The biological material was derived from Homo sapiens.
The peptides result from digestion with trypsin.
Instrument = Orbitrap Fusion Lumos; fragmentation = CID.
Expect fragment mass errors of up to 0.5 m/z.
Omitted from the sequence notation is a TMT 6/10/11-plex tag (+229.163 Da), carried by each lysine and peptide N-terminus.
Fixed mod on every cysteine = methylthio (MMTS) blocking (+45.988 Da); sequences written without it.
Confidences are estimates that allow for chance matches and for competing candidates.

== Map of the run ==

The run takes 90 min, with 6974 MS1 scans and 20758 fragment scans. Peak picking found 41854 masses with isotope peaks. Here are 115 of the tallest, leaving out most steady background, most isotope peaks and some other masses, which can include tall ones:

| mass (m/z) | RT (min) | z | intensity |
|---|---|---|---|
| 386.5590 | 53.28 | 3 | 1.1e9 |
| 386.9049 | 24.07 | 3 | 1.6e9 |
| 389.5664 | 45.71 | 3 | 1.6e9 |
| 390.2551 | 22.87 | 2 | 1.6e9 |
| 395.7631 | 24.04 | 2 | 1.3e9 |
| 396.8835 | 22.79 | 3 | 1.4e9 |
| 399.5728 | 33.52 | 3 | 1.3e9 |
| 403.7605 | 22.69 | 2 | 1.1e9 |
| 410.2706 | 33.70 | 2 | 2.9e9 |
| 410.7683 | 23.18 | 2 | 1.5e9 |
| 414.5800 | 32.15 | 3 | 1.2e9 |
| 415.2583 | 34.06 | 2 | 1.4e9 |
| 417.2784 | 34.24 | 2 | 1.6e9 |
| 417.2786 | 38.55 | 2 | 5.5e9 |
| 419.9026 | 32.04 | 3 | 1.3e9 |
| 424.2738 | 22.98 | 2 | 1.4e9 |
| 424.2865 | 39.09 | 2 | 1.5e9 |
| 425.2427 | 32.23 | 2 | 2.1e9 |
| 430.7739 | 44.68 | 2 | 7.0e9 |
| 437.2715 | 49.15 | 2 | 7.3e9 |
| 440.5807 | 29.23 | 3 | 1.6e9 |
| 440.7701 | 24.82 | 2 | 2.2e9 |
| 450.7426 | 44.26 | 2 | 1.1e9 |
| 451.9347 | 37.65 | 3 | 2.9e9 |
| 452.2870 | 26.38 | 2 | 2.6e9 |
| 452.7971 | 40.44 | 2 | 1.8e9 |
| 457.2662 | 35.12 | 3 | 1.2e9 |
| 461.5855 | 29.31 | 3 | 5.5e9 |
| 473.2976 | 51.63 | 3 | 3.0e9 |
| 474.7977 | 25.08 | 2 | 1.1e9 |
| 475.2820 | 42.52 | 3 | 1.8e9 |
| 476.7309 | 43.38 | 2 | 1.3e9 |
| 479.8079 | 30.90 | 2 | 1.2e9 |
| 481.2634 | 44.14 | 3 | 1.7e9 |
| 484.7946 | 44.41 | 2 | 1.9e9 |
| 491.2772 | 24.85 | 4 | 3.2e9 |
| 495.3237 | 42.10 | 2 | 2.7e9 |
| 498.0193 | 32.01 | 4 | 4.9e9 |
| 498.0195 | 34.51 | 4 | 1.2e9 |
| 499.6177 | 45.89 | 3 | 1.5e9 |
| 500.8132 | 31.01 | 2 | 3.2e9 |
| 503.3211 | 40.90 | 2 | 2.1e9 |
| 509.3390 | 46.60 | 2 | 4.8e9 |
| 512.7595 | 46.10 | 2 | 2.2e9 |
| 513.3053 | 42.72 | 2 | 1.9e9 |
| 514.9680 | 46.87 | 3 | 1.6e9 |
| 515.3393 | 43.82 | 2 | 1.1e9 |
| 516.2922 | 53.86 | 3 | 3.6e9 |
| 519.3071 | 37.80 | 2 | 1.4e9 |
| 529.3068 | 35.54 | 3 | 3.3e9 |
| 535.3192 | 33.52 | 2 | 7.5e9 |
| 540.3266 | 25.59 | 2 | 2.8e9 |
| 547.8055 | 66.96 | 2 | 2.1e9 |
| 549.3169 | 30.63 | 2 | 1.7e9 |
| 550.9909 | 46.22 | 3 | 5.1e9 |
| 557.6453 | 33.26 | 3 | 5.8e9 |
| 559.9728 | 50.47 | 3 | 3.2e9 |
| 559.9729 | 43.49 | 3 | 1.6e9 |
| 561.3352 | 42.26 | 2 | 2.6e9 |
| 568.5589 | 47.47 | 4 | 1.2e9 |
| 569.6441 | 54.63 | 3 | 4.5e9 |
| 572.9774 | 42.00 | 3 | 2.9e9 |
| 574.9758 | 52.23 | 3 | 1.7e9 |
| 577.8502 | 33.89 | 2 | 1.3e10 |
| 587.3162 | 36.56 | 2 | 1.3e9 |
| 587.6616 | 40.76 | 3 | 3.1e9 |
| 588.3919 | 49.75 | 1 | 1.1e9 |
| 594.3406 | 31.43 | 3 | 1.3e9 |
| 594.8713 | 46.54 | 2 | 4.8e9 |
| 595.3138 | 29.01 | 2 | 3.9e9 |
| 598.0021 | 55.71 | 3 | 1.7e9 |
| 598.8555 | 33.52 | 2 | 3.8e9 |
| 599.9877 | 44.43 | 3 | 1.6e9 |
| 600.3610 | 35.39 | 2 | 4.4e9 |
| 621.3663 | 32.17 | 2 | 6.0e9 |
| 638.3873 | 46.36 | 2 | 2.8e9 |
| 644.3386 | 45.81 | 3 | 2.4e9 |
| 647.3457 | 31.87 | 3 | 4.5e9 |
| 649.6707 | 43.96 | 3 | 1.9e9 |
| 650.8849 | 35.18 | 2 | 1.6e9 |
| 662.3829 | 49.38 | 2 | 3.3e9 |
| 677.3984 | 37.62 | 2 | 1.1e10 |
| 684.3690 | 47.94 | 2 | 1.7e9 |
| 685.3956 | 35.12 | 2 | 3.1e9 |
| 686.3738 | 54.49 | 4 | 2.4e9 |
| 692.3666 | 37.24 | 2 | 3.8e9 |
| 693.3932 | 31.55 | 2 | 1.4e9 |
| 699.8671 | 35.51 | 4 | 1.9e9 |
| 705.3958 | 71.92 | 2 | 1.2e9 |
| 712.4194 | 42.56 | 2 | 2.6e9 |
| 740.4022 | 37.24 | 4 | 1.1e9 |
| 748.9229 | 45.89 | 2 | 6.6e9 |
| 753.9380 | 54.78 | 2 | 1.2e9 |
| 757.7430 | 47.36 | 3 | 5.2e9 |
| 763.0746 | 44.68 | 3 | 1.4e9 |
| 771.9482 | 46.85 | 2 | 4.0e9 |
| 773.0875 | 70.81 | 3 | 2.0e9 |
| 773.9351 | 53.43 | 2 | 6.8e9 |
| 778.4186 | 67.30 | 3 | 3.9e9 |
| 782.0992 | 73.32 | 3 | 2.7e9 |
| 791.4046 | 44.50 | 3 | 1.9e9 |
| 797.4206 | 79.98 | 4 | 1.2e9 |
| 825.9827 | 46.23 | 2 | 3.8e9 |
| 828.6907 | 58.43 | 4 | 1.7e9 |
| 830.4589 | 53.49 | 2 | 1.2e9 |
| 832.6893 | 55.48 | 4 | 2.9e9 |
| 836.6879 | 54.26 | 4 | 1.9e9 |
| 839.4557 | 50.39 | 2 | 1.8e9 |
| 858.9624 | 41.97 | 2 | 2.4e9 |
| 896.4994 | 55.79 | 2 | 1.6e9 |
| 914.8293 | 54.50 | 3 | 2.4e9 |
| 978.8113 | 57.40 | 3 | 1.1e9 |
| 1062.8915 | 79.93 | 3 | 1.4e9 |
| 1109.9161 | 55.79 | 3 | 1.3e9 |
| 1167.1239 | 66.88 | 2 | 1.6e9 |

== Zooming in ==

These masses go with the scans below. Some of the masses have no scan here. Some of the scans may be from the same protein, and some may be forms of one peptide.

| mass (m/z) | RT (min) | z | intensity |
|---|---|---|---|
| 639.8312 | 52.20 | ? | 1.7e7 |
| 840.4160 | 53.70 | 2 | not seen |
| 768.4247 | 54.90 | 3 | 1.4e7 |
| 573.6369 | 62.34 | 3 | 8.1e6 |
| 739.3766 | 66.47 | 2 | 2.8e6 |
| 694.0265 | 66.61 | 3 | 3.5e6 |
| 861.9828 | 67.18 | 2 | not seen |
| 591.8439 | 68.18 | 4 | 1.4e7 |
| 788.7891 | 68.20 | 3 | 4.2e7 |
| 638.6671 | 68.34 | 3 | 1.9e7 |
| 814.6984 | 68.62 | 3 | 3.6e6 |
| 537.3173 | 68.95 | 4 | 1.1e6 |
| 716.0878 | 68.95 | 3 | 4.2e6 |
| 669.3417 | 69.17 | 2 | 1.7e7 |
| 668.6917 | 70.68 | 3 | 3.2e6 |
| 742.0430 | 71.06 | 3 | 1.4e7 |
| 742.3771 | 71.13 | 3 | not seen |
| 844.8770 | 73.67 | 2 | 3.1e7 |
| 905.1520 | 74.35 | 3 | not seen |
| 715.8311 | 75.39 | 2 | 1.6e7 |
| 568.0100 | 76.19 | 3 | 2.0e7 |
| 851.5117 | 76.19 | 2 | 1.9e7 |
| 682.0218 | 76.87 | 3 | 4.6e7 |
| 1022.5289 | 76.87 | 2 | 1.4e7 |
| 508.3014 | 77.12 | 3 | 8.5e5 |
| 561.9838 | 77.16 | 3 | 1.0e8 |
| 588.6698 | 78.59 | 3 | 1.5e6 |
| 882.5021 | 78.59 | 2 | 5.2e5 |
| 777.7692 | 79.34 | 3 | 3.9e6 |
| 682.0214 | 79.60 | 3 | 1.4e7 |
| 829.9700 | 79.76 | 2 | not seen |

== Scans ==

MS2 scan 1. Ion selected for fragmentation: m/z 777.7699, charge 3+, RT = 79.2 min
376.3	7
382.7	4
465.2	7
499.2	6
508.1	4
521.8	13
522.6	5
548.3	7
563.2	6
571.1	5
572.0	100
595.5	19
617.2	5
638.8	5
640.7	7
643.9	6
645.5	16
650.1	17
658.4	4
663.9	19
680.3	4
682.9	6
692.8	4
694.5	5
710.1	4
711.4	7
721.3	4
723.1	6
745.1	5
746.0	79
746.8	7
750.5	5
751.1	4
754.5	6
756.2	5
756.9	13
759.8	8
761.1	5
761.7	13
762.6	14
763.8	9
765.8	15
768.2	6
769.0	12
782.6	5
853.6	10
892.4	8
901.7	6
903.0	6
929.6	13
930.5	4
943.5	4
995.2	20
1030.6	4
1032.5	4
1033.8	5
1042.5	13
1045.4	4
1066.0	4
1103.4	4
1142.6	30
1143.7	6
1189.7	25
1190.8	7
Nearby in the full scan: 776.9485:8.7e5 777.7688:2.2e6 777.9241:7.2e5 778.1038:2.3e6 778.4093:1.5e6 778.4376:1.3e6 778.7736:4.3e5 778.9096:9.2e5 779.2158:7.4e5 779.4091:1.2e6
Labelled peaks: no ion series assigned
Assignment: unassigned

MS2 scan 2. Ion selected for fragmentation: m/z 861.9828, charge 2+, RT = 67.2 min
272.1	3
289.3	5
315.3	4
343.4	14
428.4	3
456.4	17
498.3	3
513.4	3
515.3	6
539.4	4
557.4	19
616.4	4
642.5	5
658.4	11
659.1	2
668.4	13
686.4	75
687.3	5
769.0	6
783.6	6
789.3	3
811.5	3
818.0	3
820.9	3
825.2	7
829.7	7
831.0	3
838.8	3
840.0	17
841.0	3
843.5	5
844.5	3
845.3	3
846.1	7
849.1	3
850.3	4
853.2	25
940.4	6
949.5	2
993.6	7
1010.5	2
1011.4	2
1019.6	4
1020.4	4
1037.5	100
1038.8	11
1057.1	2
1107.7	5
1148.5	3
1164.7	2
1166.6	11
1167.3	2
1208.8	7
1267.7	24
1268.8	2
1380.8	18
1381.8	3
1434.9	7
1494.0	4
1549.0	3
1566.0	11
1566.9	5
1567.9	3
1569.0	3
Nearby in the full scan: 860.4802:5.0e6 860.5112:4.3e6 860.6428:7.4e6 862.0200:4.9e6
Labelled peaks: 1037.5 (y(9)+) | 686.4 (b(4)+) | 853.2 (prec-H2O++) | 1267.7 (y(11)+) | 557.4 (b(3)+) | 1380.8 (y(12)+) | 456.4 (b(2)+) | 343.4 (b(1)+) | 668.4 (b(4)-H2O+) | 1166.6 (y(10)+) | 658.4 (a(4)+) | 1434.9 (b(11)+) | 993.6 (b(7)+) | 1208.8 (b(9)+) | 783.6 (b(5)+) | 515.3 (y(4)+) | 1107.7 (b(8)+) | 687.3 (b(4)+ iso1) | 289.3 (y(2)+) | 843.5 (y(7)+) | 1019.6 (y(9)-H2O+) | 315.3 (a(1)+) | 539.4 (b(3)-H2O+) | 616.4 (y(5)+) | 1020.4 (y(9)-H2O+ iso1) | 1549.0 (b(12)+) | 498.3 (y(4)-NH3+) | 844.5 (y(7)+ iso1) | 272.1 (y(2)-NH3+) | 428.4 (a(2)+) | 1381.8 (y(12)+ iso1) | 1268.8 (y(11)+ iso1)
Assignment: LLTEPPLNTPENR - 99%
Protein: Actin-related protein 3 (ACTR3, P61158)

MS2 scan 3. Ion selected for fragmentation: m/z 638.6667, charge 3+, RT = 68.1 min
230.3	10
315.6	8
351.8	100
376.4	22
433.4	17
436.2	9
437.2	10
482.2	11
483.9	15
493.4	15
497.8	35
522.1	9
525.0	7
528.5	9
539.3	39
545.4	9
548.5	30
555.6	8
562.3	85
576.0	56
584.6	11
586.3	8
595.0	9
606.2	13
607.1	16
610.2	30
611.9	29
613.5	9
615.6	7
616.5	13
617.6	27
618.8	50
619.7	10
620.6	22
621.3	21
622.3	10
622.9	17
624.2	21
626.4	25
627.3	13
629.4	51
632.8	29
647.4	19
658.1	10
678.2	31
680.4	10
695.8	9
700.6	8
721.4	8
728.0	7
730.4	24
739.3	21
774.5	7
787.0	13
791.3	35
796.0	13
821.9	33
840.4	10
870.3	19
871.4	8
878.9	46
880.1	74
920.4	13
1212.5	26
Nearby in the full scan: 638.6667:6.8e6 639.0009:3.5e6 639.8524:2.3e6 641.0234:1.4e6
Labelled peaks: 351.8 (b(2)++) | 562.3 (b(5)++) | 618.8 (b(6)++) | 497.8 (b(4)++) | 791.3 (y(7)+) | 678.2 (y(6)+) | 632.8 (prec-H2O+++) | 1212.5 (y(10)+) | 730.4 (b(9)-H2O++) | 621.3 (y(5)+) | 739.3 (b(9)++) | 870.3 (b(11)++) | 647.4 (b(7)++) | 433.4 (b(3)++) | 607.1 (y(10)++) | 796.0 (b(10)++) | 787.0 (b(10)-H2O++) | 920.4 (y(8)+) | 437.2 (y(3)+) | 622.3 (y(5)+ iso1) | 695.8 (b(8)++) | 525.0 (y(9)++) | 774.5 (y(7)-NH3+)
Assignment: KDYEEIGPSICR - 99%
Protein: Actin-related protein 3 (ACTR3, P61158)

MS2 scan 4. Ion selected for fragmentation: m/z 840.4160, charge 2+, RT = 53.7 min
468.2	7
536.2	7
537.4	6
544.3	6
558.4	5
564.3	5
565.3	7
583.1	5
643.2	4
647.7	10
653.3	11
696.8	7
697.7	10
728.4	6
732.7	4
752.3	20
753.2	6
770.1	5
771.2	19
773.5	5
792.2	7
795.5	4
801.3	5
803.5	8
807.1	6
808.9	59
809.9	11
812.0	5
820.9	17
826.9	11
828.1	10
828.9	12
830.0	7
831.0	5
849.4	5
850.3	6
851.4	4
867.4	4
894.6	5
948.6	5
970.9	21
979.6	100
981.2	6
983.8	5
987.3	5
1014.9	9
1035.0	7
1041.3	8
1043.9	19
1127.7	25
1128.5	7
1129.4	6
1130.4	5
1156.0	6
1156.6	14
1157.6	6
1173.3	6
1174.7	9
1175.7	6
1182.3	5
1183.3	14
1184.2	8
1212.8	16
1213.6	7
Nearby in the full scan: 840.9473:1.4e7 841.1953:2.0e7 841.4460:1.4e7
Labelled peaks: no ion series assigned
Assignment: no reliable match

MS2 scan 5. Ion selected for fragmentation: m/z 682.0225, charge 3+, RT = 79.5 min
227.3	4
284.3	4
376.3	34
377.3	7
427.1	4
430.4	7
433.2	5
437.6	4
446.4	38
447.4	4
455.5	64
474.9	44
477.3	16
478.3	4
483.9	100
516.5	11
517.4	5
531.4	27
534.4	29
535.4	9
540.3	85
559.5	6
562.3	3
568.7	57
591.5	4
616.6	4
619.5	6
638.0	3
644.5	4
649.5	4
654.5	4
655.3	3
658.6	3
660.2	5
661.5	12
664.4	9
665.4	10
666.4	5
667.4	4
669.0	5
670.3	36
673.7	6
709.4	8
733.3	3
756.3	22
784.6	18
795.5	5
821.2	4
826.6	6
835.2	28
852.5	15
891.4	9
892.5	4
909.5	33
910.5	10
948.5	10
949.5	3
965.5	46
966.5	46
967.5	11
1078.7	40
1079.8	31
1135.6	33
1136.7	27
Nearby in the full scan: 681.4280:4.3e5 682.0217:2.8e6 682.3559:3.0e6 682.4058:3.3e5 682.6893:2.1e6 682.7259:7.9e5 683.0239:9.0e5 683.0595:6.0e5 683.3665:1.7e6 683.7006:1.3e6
Labelled peaks: 483.9 (y(7)++) | 455.5 (y(6)++) | 568.7 (b(9)++) | 966.5 (y(7)+) | 965.5 (b(7)+) | 1078.7 (b(8)+) | 376.3 (y(1)+) | 1135.6 (b(9)+) | 909.5 (y(6)+) | 1079.8 (b(8)+ iso1) | 534.4 (y(3)+) | 835.2 (b(14)++) | 1136.7 (b(9)+ iso1) | 784.6 (b(13)++) | 477.3 (y(2)+) | 852.5 (b(6)+) | 967.5 (y(7)+ iso1) | 516.5 (y(3)-H2O+) | 910.5 (y(6)+ iso1) | 948.5 (y(7)-H2O+ or b(7)-NH3+) | 665.4 (y(4)-H2O+) | 535.4 (y(3)+ iso1) | 891.4 (y(6)-H2O+) | 377.3 (y(1)+ iso1) | 430.4 (b(2)+) | 795.5 (b(5)+) | 478.3 (y(2)+ iso1)
Assignment: TVSYN[Deamidated]GILGPECGTK - 95%
Protein: Protein-glutamine gamma-glutamyltransferase 2 (TGM2, P21980)

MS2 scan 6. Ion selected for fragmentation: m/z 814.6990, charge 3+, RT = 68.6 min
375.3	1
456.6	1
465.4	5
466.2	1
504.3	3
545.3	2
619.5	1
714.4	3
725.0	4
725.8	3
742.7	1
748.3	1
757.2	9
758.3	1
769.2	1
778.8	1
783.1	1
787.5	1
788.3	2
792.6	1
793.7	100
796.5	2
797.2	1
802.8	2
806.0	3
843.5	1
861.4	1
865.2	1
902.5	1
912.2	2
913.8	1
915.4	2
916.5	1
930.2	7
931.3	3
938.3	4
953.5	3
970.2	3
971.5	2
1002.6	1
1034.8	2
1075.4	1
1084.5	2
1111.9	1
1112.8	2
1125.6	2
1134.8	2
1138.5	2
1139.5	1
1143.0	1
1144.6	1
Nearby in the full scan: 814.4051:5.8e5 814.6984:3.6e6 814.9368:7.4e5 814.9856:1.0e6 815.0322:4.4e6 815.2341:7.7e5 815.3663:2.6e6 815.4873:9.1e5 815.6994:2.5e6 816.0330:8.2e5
Labelled peaks: 757.2 (y(13)++ or b(11)++) | 465.4 (y(8)++) | 504.3 (y(4)+) | 970.2 (b(15)++) | 806.0 (b(12)++) | 714.4 (b(4)+)
Assignment: CSVCSEPIM[Oxidation]PEPGRDETVR - 98%
Protein: Zyxin (ZYX, Q15942)

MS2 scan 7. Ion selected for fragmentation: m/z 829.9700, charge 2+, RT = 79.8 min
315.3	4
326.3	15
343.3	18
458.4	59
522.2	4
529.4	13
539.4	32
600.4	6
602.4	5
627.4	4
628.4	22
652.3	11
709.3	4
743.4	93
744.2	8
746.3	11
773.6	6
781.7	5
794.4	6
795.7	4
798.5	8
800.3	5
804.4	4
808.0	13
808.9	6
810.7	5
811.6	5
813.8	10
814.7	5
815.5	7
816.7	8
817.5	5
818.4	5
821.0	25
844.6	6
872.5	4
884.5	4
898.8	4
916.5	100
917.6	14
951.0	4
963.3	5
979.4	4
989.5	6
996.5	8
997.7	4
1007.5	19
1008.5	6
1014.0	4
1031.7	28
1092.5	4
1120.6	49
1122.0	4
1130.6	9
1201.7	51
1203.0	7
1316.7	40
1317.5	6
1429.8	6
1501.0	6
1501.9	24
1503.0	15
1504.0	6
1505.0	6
Labelled peaks: 916.5 (y(8)+) | 743.4 (b(5)+) | 458.4 (b(2)+) | 1201.7 (y(11)+) | 1120.6 (b(8)+) | 1316.7 (y(12)+) | 539.4 (y(5)+) | 1031.7 (y(9)+) | 821.0 (prec-H2O++) | 628.4 (b(4)+) | 1007.5 (b(7)+) | 343.3 (b(1)+ or y(3)+) | 917.6 (y(8)+ iso1) | 529.4 (b(3)+) | 652.3 (y(6)+) | 1130.6 (y(10)+) | 798.5 (y(7)-NH3+) | 815.5 (y(7)+) | 989.5 (b(7)-H2O+) | 600.4 (a(4)+) | 844.6 (b(6)+) | 1008.5 (b(7)+ iso1) | 522.2 (y(5)-NH3+) | 315.3 (a(1)+)
Assignment: LDAVDTYIPVPAR - 99%
Protein: Elongation factor Tu, mitochondrial (TUFM, P49411)

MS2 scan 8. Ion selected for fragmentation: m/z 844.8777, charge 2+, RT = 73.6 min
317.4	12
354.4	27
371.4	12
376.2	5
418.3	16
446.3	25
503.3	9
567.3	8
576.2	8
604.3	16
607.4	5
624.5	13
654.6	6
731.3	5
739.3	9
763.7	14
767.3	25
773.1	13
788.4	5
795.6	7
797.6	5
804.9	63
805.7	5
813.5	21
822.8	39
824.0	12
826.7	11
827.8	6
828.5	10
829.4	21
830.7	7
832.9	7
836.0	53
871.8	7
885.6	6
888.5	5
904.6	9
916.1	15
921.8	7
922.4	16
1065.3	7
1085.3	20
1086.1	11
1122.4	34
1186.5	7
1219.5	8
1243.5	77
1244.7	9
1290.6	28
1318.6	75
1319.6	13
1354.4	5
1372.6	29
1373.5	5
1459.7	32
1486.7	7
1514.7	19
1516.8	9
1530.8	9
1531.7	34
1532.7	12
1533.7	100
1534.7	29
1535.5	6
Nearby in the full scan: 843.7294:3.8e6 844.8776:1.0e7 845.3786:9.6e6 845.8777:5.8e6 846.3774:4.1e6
Labelled peaks: 1243.5 (y(11)+) | 1318.6 (b(10)+) | 836.0 (prec-H2O++) | 1122.4 (b(8)+) | 1372.6 (y(12)+) | 1290.6 (a(10)+) | 446.3 (b(2)+) | 767.3 (b(5)+) | 1085.3 (y(9)+) | 1514.7 (b(12)+) | 604.3 (b(4)+) | 922.4 (y(8)+) | 418.3 (a(2)+) | 1319.6 (b(10)+ iso1) | 624.5 (y(6)+) | 371.4 (y(3)+) | 317.4 (b(1)+) | 1244.7 (y(11)+ iso1) | 503.3 (b(3)+) | 567.3 (y(5)+) | 1219.5 (b(9)+) | 1186.5 (y(10)+) | 1486.7 (a(12)+) | 1354.4 (y(12)-H2O+) | 607.4 (y(6)-NH3+) | 1373.5 (y(12)+ iso1) | 888.5 (a(6)+)
Assignment: SEGTYCCGPVPVR - 99%
Protein: Protein-glutamine gamma-glutamyltransferase 2 (TGM2, P21980)

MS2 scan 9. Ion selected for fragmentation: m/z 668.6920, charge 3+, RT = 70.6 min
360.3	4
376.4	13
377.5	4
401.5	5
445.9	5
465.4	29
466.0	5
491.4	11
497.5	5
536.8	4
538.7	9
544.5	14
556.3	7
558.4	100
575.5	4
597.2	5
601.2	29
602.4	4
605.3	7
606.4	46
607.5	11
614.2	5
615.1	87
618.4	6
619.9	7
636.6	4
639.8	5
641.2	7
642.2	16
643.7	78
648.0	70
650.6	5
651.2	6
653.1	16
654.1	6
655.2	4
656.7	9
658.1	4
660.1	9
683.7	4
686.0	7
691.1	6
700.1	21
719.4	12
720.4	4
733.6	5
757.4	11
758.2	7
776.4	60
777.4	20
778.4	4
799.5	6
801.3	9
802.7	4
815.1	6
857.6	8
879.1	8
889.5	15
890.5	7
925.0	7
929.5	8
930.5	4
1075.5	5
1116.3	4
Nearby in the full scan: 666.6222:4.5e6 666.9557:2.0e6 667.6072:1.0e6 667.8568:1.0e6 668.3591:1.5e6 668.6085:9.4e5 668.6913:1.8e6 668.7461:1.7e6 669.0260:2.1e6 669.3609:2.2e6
Labelled peaks: 558.4 (b(7)++) | 615.1 (b(8)++) | 643.7 (b(9)++) | 776.4 (y(5)+) | 606.4 (y(3)+) | 465.4 (b(6)++) | 700.1 (b(10)++) | 777.4 (y(5)+ iso1) | 889.5 (y(6)+) | 376.4 (y(1)+) | 719.4 (y(4)+) | 491.4 (y(2)+) | 757.4 (b(11)++) | 607.5 (y(3)+ iso1) | 538.7 (y(7)++) | 801.3 (b(5)+ or y(11)-H2O++) | 929.5 (b(6)+) | 890.5 (y(6)+ iso1) | 815.1 (b(12)++) | 930.5 (b(6)+ iso1) | 720.4 (y(4)+ iso1) | 377.5 (y(1)+ iso1)
Assignment: VGHDYQWIGLN[Deamidated]DK - 98%
Protein: Versican core protein (VCAN, P13611)

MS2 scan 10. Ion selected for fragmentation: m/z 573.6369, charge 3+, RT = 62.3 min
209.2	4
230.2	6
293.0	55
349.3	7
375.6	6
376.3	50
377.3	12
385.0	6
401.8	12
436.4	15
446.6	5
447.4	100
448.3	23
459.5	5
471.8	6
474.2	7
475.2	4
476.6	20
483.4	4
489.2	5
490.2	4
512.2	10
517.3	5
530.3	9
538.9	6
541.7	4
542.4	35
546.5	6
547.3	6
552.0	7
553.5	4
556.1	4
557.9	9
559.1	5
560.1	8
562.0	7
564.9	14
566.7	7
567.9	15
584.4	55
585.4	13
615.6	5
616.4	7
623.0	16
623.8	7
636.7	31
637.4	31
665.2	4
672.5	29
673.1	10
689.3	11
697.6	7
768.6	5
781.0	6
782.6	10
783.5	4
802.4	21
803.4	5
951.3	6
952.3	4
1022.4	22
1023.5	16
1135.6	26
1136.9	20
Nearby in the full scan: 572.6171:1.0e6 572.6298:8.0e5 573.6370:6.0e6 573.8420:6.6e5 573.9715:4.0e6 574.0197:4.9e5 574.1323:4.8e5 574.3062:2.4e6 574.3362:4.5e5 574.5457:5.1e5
Labelled peaks: 447.4 (y(2)+) | 293.0 (y(3)++) | 584.4 (y(3)+) | 376.3 (y(1)+) | 636.7 (b(9)++) | 1135.6 (b(8)+) | 448.3 (y(2)+ iso1) | 1022.4 (b(7)+) | 802.4 (b(5)+) | 476.6 (b(6)++) | 1023.5 (b(7)+ iso1) | 567.9 (prec-H2O+++) | 585.4 (y(3)+ iso1) | 377.3 (y(1)+ iso1) | 401.8 (b(5)++) | 689.3 (b(4)+) | 512.2 (b(7)++) | 349.3 (y(4)++) | 474.2 (b(2)+) | 697.6 (y(4)+) | 547.3 (a(3)+) | 385.0 (y(5)++) | 951.3 (b(6)+) | 803.4 (b(5)+ iso1) | 768.6 (y(5)+) | 459.5 (y(6)++) | 952.3 (b(6)+ iso1)
Assignment: EDTNLCAIHAK - 99%
Protein: Histone H3.3 (H3-3A, P84243) (or a close relative)

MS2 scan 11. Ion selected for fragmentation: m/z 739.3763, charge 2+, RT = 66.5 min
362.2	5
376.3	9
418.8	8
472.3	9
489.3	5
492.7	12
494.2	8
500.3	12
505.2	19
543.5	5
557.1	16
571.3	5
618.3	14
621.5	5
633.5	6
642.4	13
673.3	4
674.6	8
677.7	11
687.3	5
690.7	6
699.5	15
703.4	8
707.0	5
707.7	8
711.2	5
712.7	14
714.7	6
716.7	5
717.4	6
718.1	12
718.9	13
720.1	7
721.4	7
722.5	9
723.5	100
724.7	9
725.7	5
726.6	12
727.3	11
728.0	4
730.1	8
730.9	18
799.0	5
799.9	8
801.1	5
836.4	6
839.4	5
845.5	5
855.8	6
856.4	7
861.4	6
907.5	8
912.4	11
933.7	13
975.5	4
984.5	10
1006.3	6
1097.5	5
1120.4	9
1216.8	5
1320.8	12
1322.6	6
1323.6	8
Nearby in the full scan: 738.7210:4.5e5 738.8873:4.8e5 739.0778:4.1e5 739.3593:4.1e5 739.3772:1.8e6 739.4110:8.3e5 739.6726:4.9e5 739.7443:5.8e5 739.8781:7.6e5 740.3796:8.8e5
Labelled peaks: 723.5 (b(5)-H2O+) | 642.4 (b(4)+) | 984.5 (b(7)+) | 1120.4 (y(10)+) | 472.3 (b(2)+) | 907.5 (y(8)+) | 418.8 (y(7)++) | 494.2 (y(4)+) | 836.4 (y(7)+) | 1097.5 (b(8)+) | 571.3 (b(3)+)
Assignment: QNVAVNELCGR - 99%
Protein: Zyxin (ZYX, Q15942)

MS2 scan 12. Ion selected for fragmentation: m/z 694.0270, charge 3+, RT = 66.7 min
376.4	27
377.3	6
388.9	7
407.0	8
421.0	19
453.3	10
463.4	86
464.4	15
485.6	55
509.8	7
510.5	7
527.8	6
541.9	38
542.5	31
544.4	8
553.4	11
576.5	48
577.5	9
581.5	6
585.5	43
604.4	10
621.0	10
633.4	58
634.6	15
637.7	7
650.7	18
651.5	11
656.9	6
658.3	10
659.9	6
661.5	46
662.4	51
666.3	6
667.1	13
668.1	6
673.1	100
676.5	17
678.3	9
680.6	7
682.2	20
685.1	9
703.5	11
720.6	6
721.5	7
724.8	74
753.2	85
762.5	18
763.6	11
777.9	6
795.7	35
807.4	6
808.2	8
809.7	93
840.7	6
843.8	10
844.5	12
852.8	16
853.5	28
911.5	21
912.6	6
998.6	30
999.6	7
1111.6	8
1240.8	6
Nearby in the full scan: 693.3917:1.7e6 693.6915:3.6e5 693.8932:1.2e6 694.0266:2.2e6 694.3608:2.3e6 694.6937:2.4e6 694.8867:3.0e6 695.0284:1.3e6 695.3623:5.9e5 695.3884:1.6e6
Labelled peaks: 809.7 (b(12)++) | 463.4 (y(2)+) | 753.2 (b(11)++) | 724.8 (b(10)++) | 633.4 (y(4)+) | 485.6 (b(6)++) | 576.5 (y(3)+) | 585.5 (b(8)++) | 541.9 (b(7)++) | 998.6 (y(7)+) | 376.4 (y(1)+) | 911.5 (y(6)+) | 421.0 (b(5)++) | 762.5 (y(5)+) | 852.8 (y(13)++ or b(13)++) | 634.6 (y(4)+ iso1) | 464.4 (y(2)+ iso1) | 703.5 (b(4)+) | 763.6 (y(5)+ iso1) | 604.4 (b(3)+) | 621.0 (y(9)++) | 577.5 (y(3)+ iso1) | 1111.6 (y(8)+) | 999.6 (y(7)+ iso1) | 912.6 (y(6)+ iso1) | 1240.8 (y(9)+) | 659.9 (b(9)++)
Assignment: M[Oxidation]VQVHELSCEGISK - 99%
Protein: Protein transport protein Sec23B (SEC23B, Q15437)

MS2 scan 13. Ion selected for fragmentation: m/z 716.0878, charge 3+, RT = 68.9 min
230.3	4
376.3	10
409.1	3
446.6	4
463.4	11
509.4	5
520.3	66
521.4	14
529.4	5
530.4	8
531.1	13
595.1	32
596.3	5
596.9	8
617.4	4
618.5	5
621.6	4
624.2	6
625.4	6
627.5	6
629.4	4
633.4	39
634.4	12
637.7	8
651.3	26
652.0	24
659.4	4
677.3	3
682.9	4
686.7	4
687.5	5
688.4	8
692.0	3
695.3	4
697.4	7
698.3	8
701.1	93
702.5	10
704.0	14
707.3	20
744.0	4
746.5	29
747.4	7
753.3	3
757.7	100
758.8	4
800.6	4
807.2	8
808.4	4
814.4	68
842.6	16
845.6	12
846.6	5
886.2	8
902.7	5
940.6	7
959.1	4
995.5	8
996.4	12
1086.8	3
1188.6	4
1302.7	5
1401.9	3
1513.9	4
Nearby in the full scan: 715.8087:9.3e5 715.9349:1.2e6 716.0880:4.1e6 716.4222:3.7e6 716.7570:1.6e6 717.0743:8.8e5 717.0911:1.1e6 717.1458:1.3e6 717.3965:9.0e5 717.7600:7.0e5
Labelled peaks: 757.7 (b(11)++) | 701.1 (b(10)++) | 814.4 (b(12)++) | 520.3 (y(3)+) | 633.4 (y(4)+) | 595.1 (b(8)++) | 746.5 (y(5)+) | 651.3 (b(9)++) | 652.0 (y(10)++) | 842.6 (b(13)++) | 521.4 (y(3)+ iso1) | 531.1 (b(7)++) | 634.4 (y(4)+ iso1) | 845.6 (y(6)+) | 463.4 (y(2)+) | 376.3 (y(1)+) | 886.2 (b(14)++) | 940.6 (y(7)-H2O+) | 747.4 (y(5)+ iso1) | 697.4 (b(4)-H2O+) | 846.6 (y(6)+ iso1) | 902.7 (y(14)++) | 1302.7 (y(10)+) | 687.5 (a(4)+) | 1188.6 (b(8)+) | 1513.9 (b(11)+) | 1086.8 (y(8)+) | 692.0 (b(10)-H2O++)
Assignment: ISREESEQIVLIGSK - 99%
Protein: Tyrosine-protein kinase SYK (SYK, P43405)

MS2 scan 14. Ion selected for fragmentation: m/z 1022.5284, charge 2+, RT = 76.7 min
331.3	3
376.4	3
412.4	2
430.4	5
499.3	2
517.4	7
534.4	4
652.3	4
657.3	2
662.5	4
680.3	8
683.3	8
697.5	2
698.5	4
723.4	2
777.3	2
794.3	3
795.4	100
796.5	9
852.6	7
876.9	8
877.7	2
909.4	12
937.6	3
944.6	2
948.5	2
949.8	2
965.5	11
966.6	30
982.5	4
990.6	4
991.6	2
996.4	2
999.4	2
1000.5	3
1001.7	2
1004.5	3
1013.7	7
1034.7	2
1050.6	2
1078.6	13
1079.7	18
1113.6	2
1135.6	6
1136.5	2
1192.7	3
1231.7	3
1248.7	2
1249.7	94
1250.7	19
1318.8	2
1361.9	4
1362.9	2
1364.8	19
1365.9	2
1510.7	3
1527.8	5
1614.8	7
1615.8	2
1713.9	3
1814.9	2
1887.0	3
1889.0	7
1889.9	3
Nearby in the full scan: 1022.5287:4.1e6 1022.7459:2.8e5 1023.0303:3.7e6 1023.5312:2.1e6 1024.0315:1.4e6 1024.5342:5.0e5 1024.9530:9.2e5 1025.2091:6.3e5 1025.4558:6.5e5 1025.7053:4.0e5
The same neutral mass as scan 5, at another charge, but 3 min earlier. Shared peaks include scan 5's b(6)+, b(7)+, b(8)+, b(9)+, y(1)+, y(3)+, y(6)+ and y(7)+.
Labelled peaks: 795.4 (b(5)+) | 1249.7 (y(10)+) | 966.6 (y(7)+) | 1250.7 (y(10)+ iso1) | 1364.8 (y(11)+) | 1079.7 (y(8)+) | 1078.6 (b(8)+) | 909.4 (y(6)+) | 965.5 (b(7)+) | 796.5 (b(5)+ iso1) | 683.3 (y(4)+) | 680.3 (b(4)+) | 1614.8 (y(13)+) | 852.6 (b(6)+) | 1013.7 (prec-H2O++) | 1135.6 (b(9)+) | 430.4 (b(2)+) | 1527.8 (y(12)+) | 662.5 (b(4)-H2O+) | 652.3 (a(4)+) | 534.4 (y(3)+) | 1361.9 (b(11)+) | 937.6 (a(7)+) | 1231.7 (y(10)-H2O+) | 1192.7 (y(9)+) | 794.3 (y(5)-H2O+) | 376.4 (y(1)+) | 331.3 (b(1)+) | 1713.9 (y(14)+) | 1365.9 (y(11)+ iso1) | 777.3 (b(5)-H2O+) | 499.3 (b(3)-H2O+) | 1362.9 (b(11)+ iso1) | 1615.8 (y(13)+ iso1) | 1136.5 (b(9)+ iso1) | 412.4 (b(2)-H2O+)
Assignment: TVSYN[Deamidated]GILGPECGTK - 99%
Protein: Protein-glutamine gamma-glutamyltransferase 2 (TGM2, P21980)

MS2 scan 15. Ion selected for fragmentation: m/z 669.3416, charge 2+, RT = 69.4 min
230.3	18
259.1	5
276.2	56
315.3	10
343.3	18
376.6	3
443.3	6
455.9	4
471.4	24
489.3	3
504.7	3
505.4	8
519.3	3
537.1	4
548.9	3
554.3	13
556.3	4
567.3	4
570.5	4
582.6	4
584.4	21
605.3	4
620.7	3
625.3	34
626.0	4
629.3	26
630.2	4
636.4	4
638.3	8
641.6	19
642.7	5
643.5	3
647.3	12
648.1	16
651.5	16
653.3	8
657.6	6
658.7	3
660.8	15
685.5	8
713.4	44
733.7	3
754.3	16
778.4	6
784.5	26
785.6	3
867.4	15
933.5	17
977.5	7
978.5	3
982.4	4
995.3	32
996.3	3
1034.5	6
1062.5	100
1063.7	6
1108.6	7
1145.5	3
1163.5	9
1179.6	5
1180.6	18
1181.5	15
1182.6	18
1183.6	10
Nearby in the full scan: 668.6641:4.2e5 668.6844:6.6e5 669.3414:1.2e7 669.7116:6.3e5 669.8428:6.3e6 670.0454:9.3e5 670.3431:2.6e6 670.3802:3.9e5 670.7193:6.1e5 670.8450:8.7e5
Labelled peaks: 1062.5 (b(7)+) | 276.2 (y(2)+) | 713.4 (b(4)+) | 625.3 (y(5)+) | 995.3 (y(8)+) | 784.5 (b(5)+) | 471.4 (b(2)+) | 584.4 (b(3)+) | 343.3 (b(1)+) | 933.5 (b(6)+) | 754.3 (y(6)+) | 867.4 (y(7)+) | 554.3 (y(4)+) | 315.3 (a(1)+) | 1163.5 (b(8)+) | 977.5 (y(8)-H2O+) | 443.3 (a(2)+) | 1063.7 (b(7)+ iso1) | 1034.5 (a(7)+) | 259.1 (y(2)-NH3+) | 537.1 (y(4)-NH3+) | 567.3 (b(3)-NH3+) | 556.3 (a(3)+) | 996.3 (y(8)+ iso1) | 1145.5 (b(8)-H2O+) | 785.6 (b(5)+ iso1)
Assignment: LQLEACETR - 99%
Protein: Plectin (PLEC, Q15149)

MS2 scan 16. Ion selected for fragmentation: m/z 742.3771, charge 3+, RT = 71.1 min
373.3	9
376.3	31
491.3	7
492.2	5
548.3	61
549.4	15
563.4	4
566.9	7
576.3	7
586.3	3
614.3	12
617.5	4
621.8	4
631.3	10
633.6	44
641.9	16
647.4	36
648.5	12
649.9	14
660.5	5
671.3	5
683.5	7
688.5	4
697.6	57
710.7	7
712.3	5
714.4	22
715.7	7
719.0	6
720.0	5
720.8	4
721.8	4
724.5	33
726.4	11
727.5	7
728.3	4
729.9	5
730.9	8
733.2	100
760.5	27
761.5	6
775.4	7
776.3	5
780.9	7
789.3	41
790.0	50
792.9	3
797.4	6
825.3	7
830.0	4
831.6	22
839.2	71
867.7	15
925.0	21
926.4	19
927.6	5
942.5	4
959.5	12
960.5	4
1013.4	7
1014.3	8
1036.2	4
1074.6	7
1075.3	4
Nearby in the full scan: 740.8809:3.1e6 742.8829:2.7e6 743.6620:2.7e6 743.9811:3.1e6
Labelled peaks: 733.2 (b(11)++) | 839.2 (b(13)++) | 548.3 (y(3)+) | 697.6 (b(10)++) | 633.6 (b(9)++) | 789.3 (b(12)++) | 647.4 (y(4)+) | 376.3 (y(1)+) | 760.5 (y(5)+) | 831.6 (y(6)+ or y(13)++) | 714.4 (y(11)++) | 925.0 (b(15)++) | 926.4 (b(6)+) | 549.4 (y(3)+ iso1) | 867.7 (b(14)++) | 649.9 (y(10)++) | 648.5 (y(4)+ iso1) | 959.5 (y(7)+) | 726.4 (b(4)+) | 491.3 (y(2)+) | 1074.6 (y(8)+) | 1013.4 (b(7)+) | 761.5 (y(5)+ iso1) | 797.4 (b(5)+) | 942.5 (y(7)-NH3+) | 960.5 (y(7)+ iso1) | 563.4 (b(3)+)
Assignment: CIAYAESHDQALVGDK isolated at M+1 - 99%
Protein: 1,4-alpha-glucan-branching enzyme (GBE1, Q04446)

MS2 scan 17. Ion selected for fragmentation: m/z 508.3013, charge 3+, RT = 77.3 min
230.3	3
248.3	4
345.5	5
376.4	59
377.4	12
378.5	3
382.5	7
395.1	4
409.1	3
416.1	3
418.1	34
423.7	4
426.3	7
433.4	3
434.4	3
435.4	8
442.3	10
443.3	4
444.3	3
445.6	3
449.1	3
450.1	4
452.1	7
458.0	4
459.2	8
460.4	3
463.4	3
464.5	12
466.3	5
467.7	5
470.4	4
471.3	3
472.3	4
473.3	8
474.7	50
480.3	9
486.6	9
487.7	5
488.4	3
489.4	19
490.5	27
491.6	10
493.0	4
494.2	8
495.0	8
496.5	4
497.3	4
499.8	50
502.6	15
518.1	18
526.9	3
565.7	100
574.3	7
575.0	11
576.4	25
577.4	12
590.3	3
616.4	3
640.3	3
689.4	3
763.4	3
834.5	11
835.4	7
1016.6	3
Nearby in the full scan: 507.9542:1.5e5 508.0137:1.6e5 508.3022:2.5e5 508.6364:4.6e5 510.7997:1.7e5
Labelled peaks: 565.7 (b(9)-H2O++) | 376.4 (y(1)+) | 474.7 (b(7)++) | 418.1 (b(6)++) | 576.4 (y(3)+) | 489.4 (y(2)+) | 518.1 (b(8)++) | 502.6 (prec-H2O+++) | 577.4 (y(3)+ iso1) | 377.4 (y(1)+ iso1) | 834.5 (b(6)+) | 835.4 (b(6)+ iso1) | 763.4 (b(5)+) | 689.4 (y(4)+) | 616.4 (b(4)+)
Assignment: DAAEFAISIK - 99%
Protein: Proto-oncogene vav (VAV1, P15498)

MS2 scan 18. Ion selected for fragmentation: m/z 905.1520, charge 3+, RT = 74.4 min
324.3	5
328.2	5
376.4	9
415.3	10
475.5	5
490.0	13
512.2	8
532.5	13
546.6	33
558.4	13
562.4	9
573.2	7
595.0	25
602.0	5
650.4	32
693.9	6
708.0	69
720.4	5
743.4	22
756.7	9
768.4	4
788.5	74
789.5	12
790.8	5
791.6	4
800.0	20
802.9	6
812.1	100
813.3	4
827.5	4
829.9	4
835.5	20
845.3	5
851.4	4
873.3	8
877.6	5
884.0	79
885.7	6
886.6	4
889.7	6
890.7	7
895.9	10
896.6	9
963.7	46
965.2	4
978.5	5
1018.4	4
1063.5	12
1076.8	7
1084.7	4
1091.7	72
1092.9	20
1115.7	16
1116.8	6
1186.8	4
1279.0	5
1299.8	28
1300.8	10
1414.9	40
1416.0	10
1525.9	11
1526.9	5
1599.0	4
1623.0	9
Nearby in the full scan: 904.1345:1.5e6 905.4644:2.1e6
Labelled peaks: 812.1 (y(13)++) | 788.5 (y(5)+) | 1091.7 (b(5)+) | 708.0 (b(8)++) | 963.7 (b(13)++) | 1414.9 (b(8)+) | 546.6 (b(5)++) | 650.4 (y(10)++) | 1299.8 (y(10)+) | 595.0 (b(6)++) | 1092.9 (b(5)+ iso1) | 800.0 (b(10)++) | 1115.7 (y(8)+) | 490.0 (b(4)++) | 558.4 (y(8)++) | 789.5 (y(5)+ iso1) | 1525.9 (y(12)+) | 415.3 (b(3)++) | 1300.8 (y(10)+ iso1) | 1416.0 (b(8)+ iso1) | 1623.0 (y(13)+) | 376.4 (y(1)+) | 562.4 (y(3)+) | 756.7 (b(9)++) | 1076.8 (b(15)++) | 885.7 (y(6)-H2O+) | 1116.8 (y(8)+ iso1) | 475.5 (y(2)+) | 978.5 (b(4)+) | 602.0 (y(9)++) | 1526.9 (y(12)+ iso1) | 1599.0 (b(10)+)
Assignment: KLECLPPEPSPDDPESVK - 99%
Protein: FAS-associated factor 2 (FAF2, Q96CS3)

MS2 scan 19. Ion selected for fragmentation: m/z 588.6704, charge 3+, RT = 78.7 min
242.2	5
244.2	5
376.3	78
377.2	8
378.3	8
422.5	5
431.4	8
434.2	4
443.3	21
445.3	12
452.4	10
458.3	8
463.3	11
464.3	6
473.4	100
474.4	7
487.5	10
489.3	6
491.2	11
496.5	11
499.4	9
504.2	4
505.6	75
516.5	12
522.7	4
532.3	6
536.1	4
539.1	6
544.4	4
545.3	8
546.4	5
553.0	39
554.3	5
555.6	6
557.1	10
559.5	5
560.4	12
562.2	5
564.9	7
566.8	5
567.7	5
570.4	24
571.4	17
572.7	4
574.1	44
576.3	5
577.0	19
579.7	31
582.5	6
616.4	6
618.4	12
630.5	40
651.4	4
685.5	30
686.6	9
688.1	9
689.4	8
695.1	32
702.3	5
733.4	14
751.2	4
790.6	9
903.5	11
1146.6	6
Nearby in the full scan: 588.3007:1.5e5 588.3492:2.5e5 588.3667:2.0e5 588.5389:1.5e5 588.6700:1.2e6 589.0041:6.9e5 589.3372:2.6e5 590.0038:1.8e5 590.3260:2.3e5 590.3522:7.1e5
Labelled peaks: 376.3 (y(1)+) | 574.1 (b(8)++) | 630.5 (b(9)++) | 695.1 (b(10)++) | 443.3 (b(6)-H2O++) | 733.4 (y(4)+) | 445.3 (b(2)+) | 618.4 (y(3)+) | 516.5 (b(7)++) | 903.5 (b(6)+) | 452.4 (b(6)++) | 689.4 (b(4)+) | 431.4 (y(5)++) | 377.2 (y(1)+ iso1) | 564.9 (b(8)-H2O++) | 1146.6 (b(8)+) | 651.4 (y(9)-H2O++)
Assignment: SQPFTLQDLEK - 99%
Protein: Midasin (MDN1, Q9NU22)

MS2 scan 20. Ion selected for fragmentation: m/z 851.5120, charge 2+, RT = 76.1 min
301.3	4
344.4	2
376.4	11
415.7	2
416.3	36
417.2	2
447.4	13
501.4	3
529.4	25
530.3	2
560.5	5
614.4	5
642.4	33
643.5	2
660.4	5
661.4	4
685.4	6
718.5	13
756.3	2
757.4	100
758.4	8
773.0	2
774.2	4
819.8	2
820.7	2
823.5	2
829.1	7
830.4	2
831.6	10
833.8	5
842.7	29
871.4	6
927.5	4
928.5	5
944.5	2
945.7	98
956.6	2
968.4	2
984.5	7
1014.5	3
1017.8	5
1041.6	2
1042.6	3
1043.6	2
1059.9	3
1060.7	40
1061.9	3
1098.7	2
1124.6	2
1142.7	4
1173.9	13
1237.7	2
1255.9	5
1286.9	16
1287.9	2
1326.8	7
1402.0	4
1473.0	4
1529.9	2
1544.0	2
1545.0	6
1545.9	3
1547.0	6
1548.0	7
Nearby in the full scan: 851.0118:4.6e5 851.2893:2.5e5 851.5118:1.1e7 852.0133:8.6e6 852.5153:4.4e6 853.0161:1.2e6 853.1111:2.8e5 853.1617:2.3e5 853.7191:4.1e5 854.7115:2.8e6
Labelled peaks: 842.7 (prec-H2O++) | 529.4 (b(3)+) | 1173.9 (y(7)+) | 718.5 (y(4)+) | 376.4 (y(1)+) | 984.5 (b(6)+) | 685.4 (b(4)+) | 1017.8 (y(6)+) | 1142.7 (a(8)+) | 501.4 (a(3)+) | 956.6 (a(6)+) | 1041.6 (b(7)+) | 530.3 (b(3)+ iso1)
Assignment: EVARLWGERK - 90%
Protein: ETS translocation variant 2 (ETV2, O00321)

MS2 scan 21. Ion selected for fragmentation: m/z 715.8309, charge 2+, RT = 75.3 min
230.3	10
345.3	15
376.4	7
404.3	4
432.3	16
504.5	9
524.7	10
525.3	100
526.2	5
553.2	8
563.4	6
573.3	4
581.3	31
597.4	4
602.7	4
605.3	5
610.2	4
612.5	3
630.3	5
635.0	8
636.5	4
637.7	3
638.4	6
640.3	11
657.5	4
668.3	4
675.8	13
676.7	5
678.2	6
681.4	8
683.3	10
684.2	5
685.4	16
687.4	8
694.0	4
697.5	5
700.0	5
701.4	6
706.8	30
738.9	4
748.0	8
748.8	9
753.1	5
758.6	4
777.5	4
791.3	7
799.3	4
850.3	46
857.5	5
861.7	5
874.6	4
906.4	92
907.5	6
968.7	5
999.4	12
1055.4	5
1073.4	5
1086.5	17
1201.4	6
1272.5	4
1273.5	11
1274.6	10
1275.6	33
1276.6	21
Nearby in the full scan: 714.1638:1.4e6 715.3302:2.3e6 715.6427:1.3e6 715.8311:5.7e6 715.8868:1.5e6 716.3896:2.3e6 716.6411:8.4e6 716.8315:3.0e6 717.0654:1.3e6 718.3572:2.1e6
Labelled peaks: 525.3 (y(2)+) | 906.4 (b(6)+) | 850.3 (y(5)+) | 581.3 (b(3)+) | 706.8 (prec-H2O++) | 1086.5 (y(7)+) | 432.3 (b(2)+) | 345.3 (b(1)+) | 999.4 (y(6)+) | 640.3 (y(3)+) | 553.2 (a(3)+) | 791.3 (b(5)+) | 907.5 (b(6)+ iso1) | 678.2 (b(4)+) | 1055.4 (b(7)+) | 526.2 (y(2)+ iso1) | 404.3 (a(2)+)
Assignment: DSCPLDCK - 99%
Protein: Serine/arginine-rich splicing factor 3 (SRSF3, P84103)

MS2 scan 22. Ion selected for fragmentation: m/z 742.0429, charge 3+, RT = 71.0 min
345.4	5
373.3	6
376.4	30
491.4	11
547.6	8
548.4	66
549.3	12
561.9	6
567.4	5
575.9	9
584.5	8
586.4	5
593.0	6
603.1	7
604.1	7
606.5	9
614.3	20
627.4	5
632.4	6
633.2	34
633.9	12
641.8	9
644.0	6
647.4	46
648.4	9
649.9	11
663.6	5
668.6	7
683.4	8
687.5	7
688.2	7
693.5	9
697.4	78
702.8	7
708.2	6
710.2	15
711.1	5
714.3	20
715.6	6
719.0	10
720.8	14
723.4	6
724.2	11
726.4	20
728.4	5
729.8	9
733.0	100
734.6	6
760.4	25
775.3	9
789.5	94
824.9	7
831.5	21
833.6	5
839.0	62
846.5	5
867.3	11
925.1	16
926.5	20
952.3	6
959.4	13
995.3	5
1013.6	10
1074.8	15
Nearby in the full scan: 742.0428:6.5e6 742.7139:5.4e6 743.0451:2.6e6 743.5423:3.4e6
Labelled peaks: 733.0 (b(11)++) | 789.5 (b(12)++) | 697.4 (b(10)++) | 548.4 (y(3)+) | 839.0 (b(13)++) | 647.4 (y(4)+) | 633.2 (b(9)++) | 376.4 (y(1)+) | 760.4 (y(5)+) | 831.5 (y(6)+ or y(13)++) | 926.5 (b(6)+) | 726.4 (b(4)+) | 714.3 (y(11)++) | 925.1 (b(15)++) | 549.3 (y(3)+ iso1) | 649.9 (y(10)++) | 867.3 (b(14)++ or y(14)++) | 491.4 (y(2)+) | 1013.6 (b(7)+) | 575.9 (b(8)++) | 606.5 (y(9)++) | 648.4 (y(4)+ iso1)
Assignment: CIAYAESHDQALVGDK - 99%
Protein: 1,4-alpha-glucan-branching enzyme (GBE1, Q04446)

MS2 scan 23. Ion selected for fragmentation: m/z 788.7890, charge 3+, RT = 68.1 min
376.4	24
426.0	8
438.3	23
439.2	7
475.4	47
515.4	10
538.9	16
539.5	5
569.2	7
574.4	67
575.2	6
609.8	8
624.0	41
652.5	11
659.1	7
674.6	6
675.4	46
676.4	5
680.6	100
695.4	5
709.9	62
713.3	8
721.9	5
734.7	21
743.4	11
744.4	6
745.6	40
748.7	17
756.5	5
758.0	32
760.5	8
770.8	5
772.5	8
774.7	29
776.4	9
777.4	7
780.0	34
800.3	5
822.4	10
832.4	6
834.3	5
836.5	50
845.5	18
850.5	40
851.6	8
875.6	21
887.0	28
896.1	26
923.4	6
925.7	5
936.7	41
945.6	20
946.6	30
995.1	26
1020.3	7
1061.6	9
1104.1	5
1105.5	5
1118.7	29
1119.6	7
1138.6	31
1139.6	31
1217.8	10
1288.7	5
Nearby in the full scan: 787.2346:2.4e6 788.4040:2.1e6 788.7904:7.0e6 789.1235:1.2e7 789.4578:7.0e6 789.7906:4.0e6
Labelled peaks: 574.4 (y(3)+ or b(9)++) | 836.5 (b(15)-H2O++) | 475.4 (y(2)+) | 675.4 (y(4)+) | 624.0 (b(10)++) | 936.7 (b(17)-H2O++) | 745.6 (b(13)++) | 850.5 (b(6)+) | 780.0 (b(14)-H2O++) | 758.0 (y(13)++) | 946.6 (y(7)+) | 1118.7 (y(9)+) | 887.0 (b(16)-H2O++) | 995.1 (b(18)++) | 896.1 (b(16)++) | 376.4 (y(1)+) | 438.3 (y(6)++) | 875.6 (y(6)+) | 945.6 (b(17)++) | 845.5 (b(15)++) | 538.9 (b(8)++) | 652.5 (b(11)++) | 1217.8 (y(10)+) | 515.4 (b(3)+) | 1061.6 (y(8)+) | 851.6 (b(6)+ iso1) | 609.8 (y(10)++) | 713.3 (b(5)+) | 426.0 (b(6)++) | 1119.6 (y(9)+ iso1) | 832.4 (b(6)-H2O+) | 695.4 (b(5)-H2O+) | 925.7 (y(16)++) | 1288.7 (y(11)+) | 676.4 (y(4)+ iso1)
Assignment: VSVPTHPEAVGDASLTVVK - 99%
Protein: Versican core protein (VCAN, P13611)

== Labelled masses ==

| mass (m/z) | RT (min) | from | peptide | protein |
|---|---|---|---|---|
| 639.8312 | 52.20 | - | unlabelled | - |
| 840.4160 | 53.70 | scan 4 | unlabelled | - |
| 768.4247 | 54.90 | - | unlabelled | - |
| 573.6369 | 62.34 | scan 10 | EDTNLCAIHAK | H3-3A (or a close relative) |
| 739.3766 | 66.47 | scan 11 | QNVAVNELCGR | ZYX |
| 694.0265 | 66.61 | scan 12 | M[Oxidation]VQVHELSCEGISK | SEC23B |
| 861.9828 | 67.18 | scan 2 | LLTEPPLNTPENR | ACTR3 |
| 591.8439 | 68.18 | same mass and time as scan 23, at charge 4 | VSVPTHPEAVGDASLTVVK | VCAN |
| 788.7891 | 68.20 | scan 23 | VSVPTHPEAVGDASLTVVK | VCAN |
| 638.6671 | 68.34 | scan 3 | KDYEEIGPSICR | ACTR3 |
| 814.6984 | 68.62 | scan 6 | CSVCSEPIM[Oxidation]PEPGRDETVR | ZYX |
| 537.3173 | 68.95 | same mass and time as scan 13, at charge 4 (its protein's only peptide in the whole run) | ISREESEQIVLIGSK | SYK (rests on one peptide) |
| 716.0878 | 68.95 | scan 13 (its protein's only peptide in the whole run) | ISREESEQIVLIGSK | SYK (rests on one peptide) |
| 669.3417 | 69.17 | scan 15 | LQLEACETR | PLEC |
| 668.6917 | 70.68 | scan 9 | VGHDYQWIGLN[Deamidated]DK | VCAN |
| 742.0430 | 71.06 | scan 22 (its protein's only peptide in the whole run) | CIAYAESHDQALVGDK | GBE1 (rests on one peptide) |
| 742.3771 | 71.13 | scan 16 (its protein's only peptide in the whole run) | CIAYAESHDQALVGDK isolated at M+1 | GBE1 (rests on one peptide) |
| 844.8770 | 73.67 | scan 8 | SEGTYCCGPVPVR | TGM2 |
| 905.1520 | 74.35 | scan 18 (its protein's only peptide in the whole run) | KLECLPPEPSPDDPESVK | FAF2 (rests on one peptide) |
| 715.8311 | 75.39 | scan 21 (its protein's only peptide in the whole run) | DSCPLDCK | SRSF3 (rests on one peptide) |
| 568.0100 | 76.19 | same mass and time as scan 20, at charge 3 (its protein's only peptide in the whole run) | EVARLWGERK | ETV2 (rests on one peptide) |
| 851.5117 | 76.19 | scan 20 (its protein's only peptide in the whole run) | EVARLWGERK | ETV2 (rests on one peptide) |
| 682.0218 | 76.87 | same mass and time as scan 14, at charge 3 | TVSYN[Deamidated]GILGPECGTK | TGM2 |
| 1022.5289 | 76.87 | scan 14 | TVSYN[Deamidated]GILGPECGTK | TGM2 |
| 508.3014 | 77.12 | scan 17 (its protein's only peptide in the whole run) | DAAEFAISIK | VAV1 (rests on one peptide) |
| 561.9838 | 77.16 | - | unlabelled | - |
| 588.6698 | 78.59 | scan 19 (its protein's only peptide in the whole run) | SQPFTLQDLEK | MDN1 (rests on one peptide) |
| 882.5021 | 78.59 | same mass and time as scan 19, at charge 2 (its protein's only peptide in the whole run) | SQPFTLQDLEK | MDN1 (rests on one peptide) |
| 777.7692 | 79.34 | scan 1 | unlabelled | - |
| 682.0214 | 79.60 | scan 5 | TVSYN[Deamidated]GILGPECGTK | TGM2 |
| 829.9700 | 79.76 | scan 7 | LDAVDTYIPVPAR | TUFM |

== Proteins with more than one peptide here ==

- Scans 2 and 3: 2 peptides of Actin-related protein 3 (ACTR3, P61158). These scans cover residues 111-123 and 398-409 of its 418 residues.
- Scans 5, 8 and 14: 2 peptides of Protein-glutamine gamma-glutamyltransferase 2 (TGM2, P21980). These scans cover residues 365-377 and 513-527 of its 687 residues.
- Scans 6 and 11: 2 peptides of Zyxin (ZYX, Q15942). These scans cover residues 376-386 and 504-522 of its 572 residues.
- Scans 9 and 23: 2 peptides of Versican core protein (VCAN, P13611). These scans cover residues 101-119 and 3219-3231 of its 3396 residues.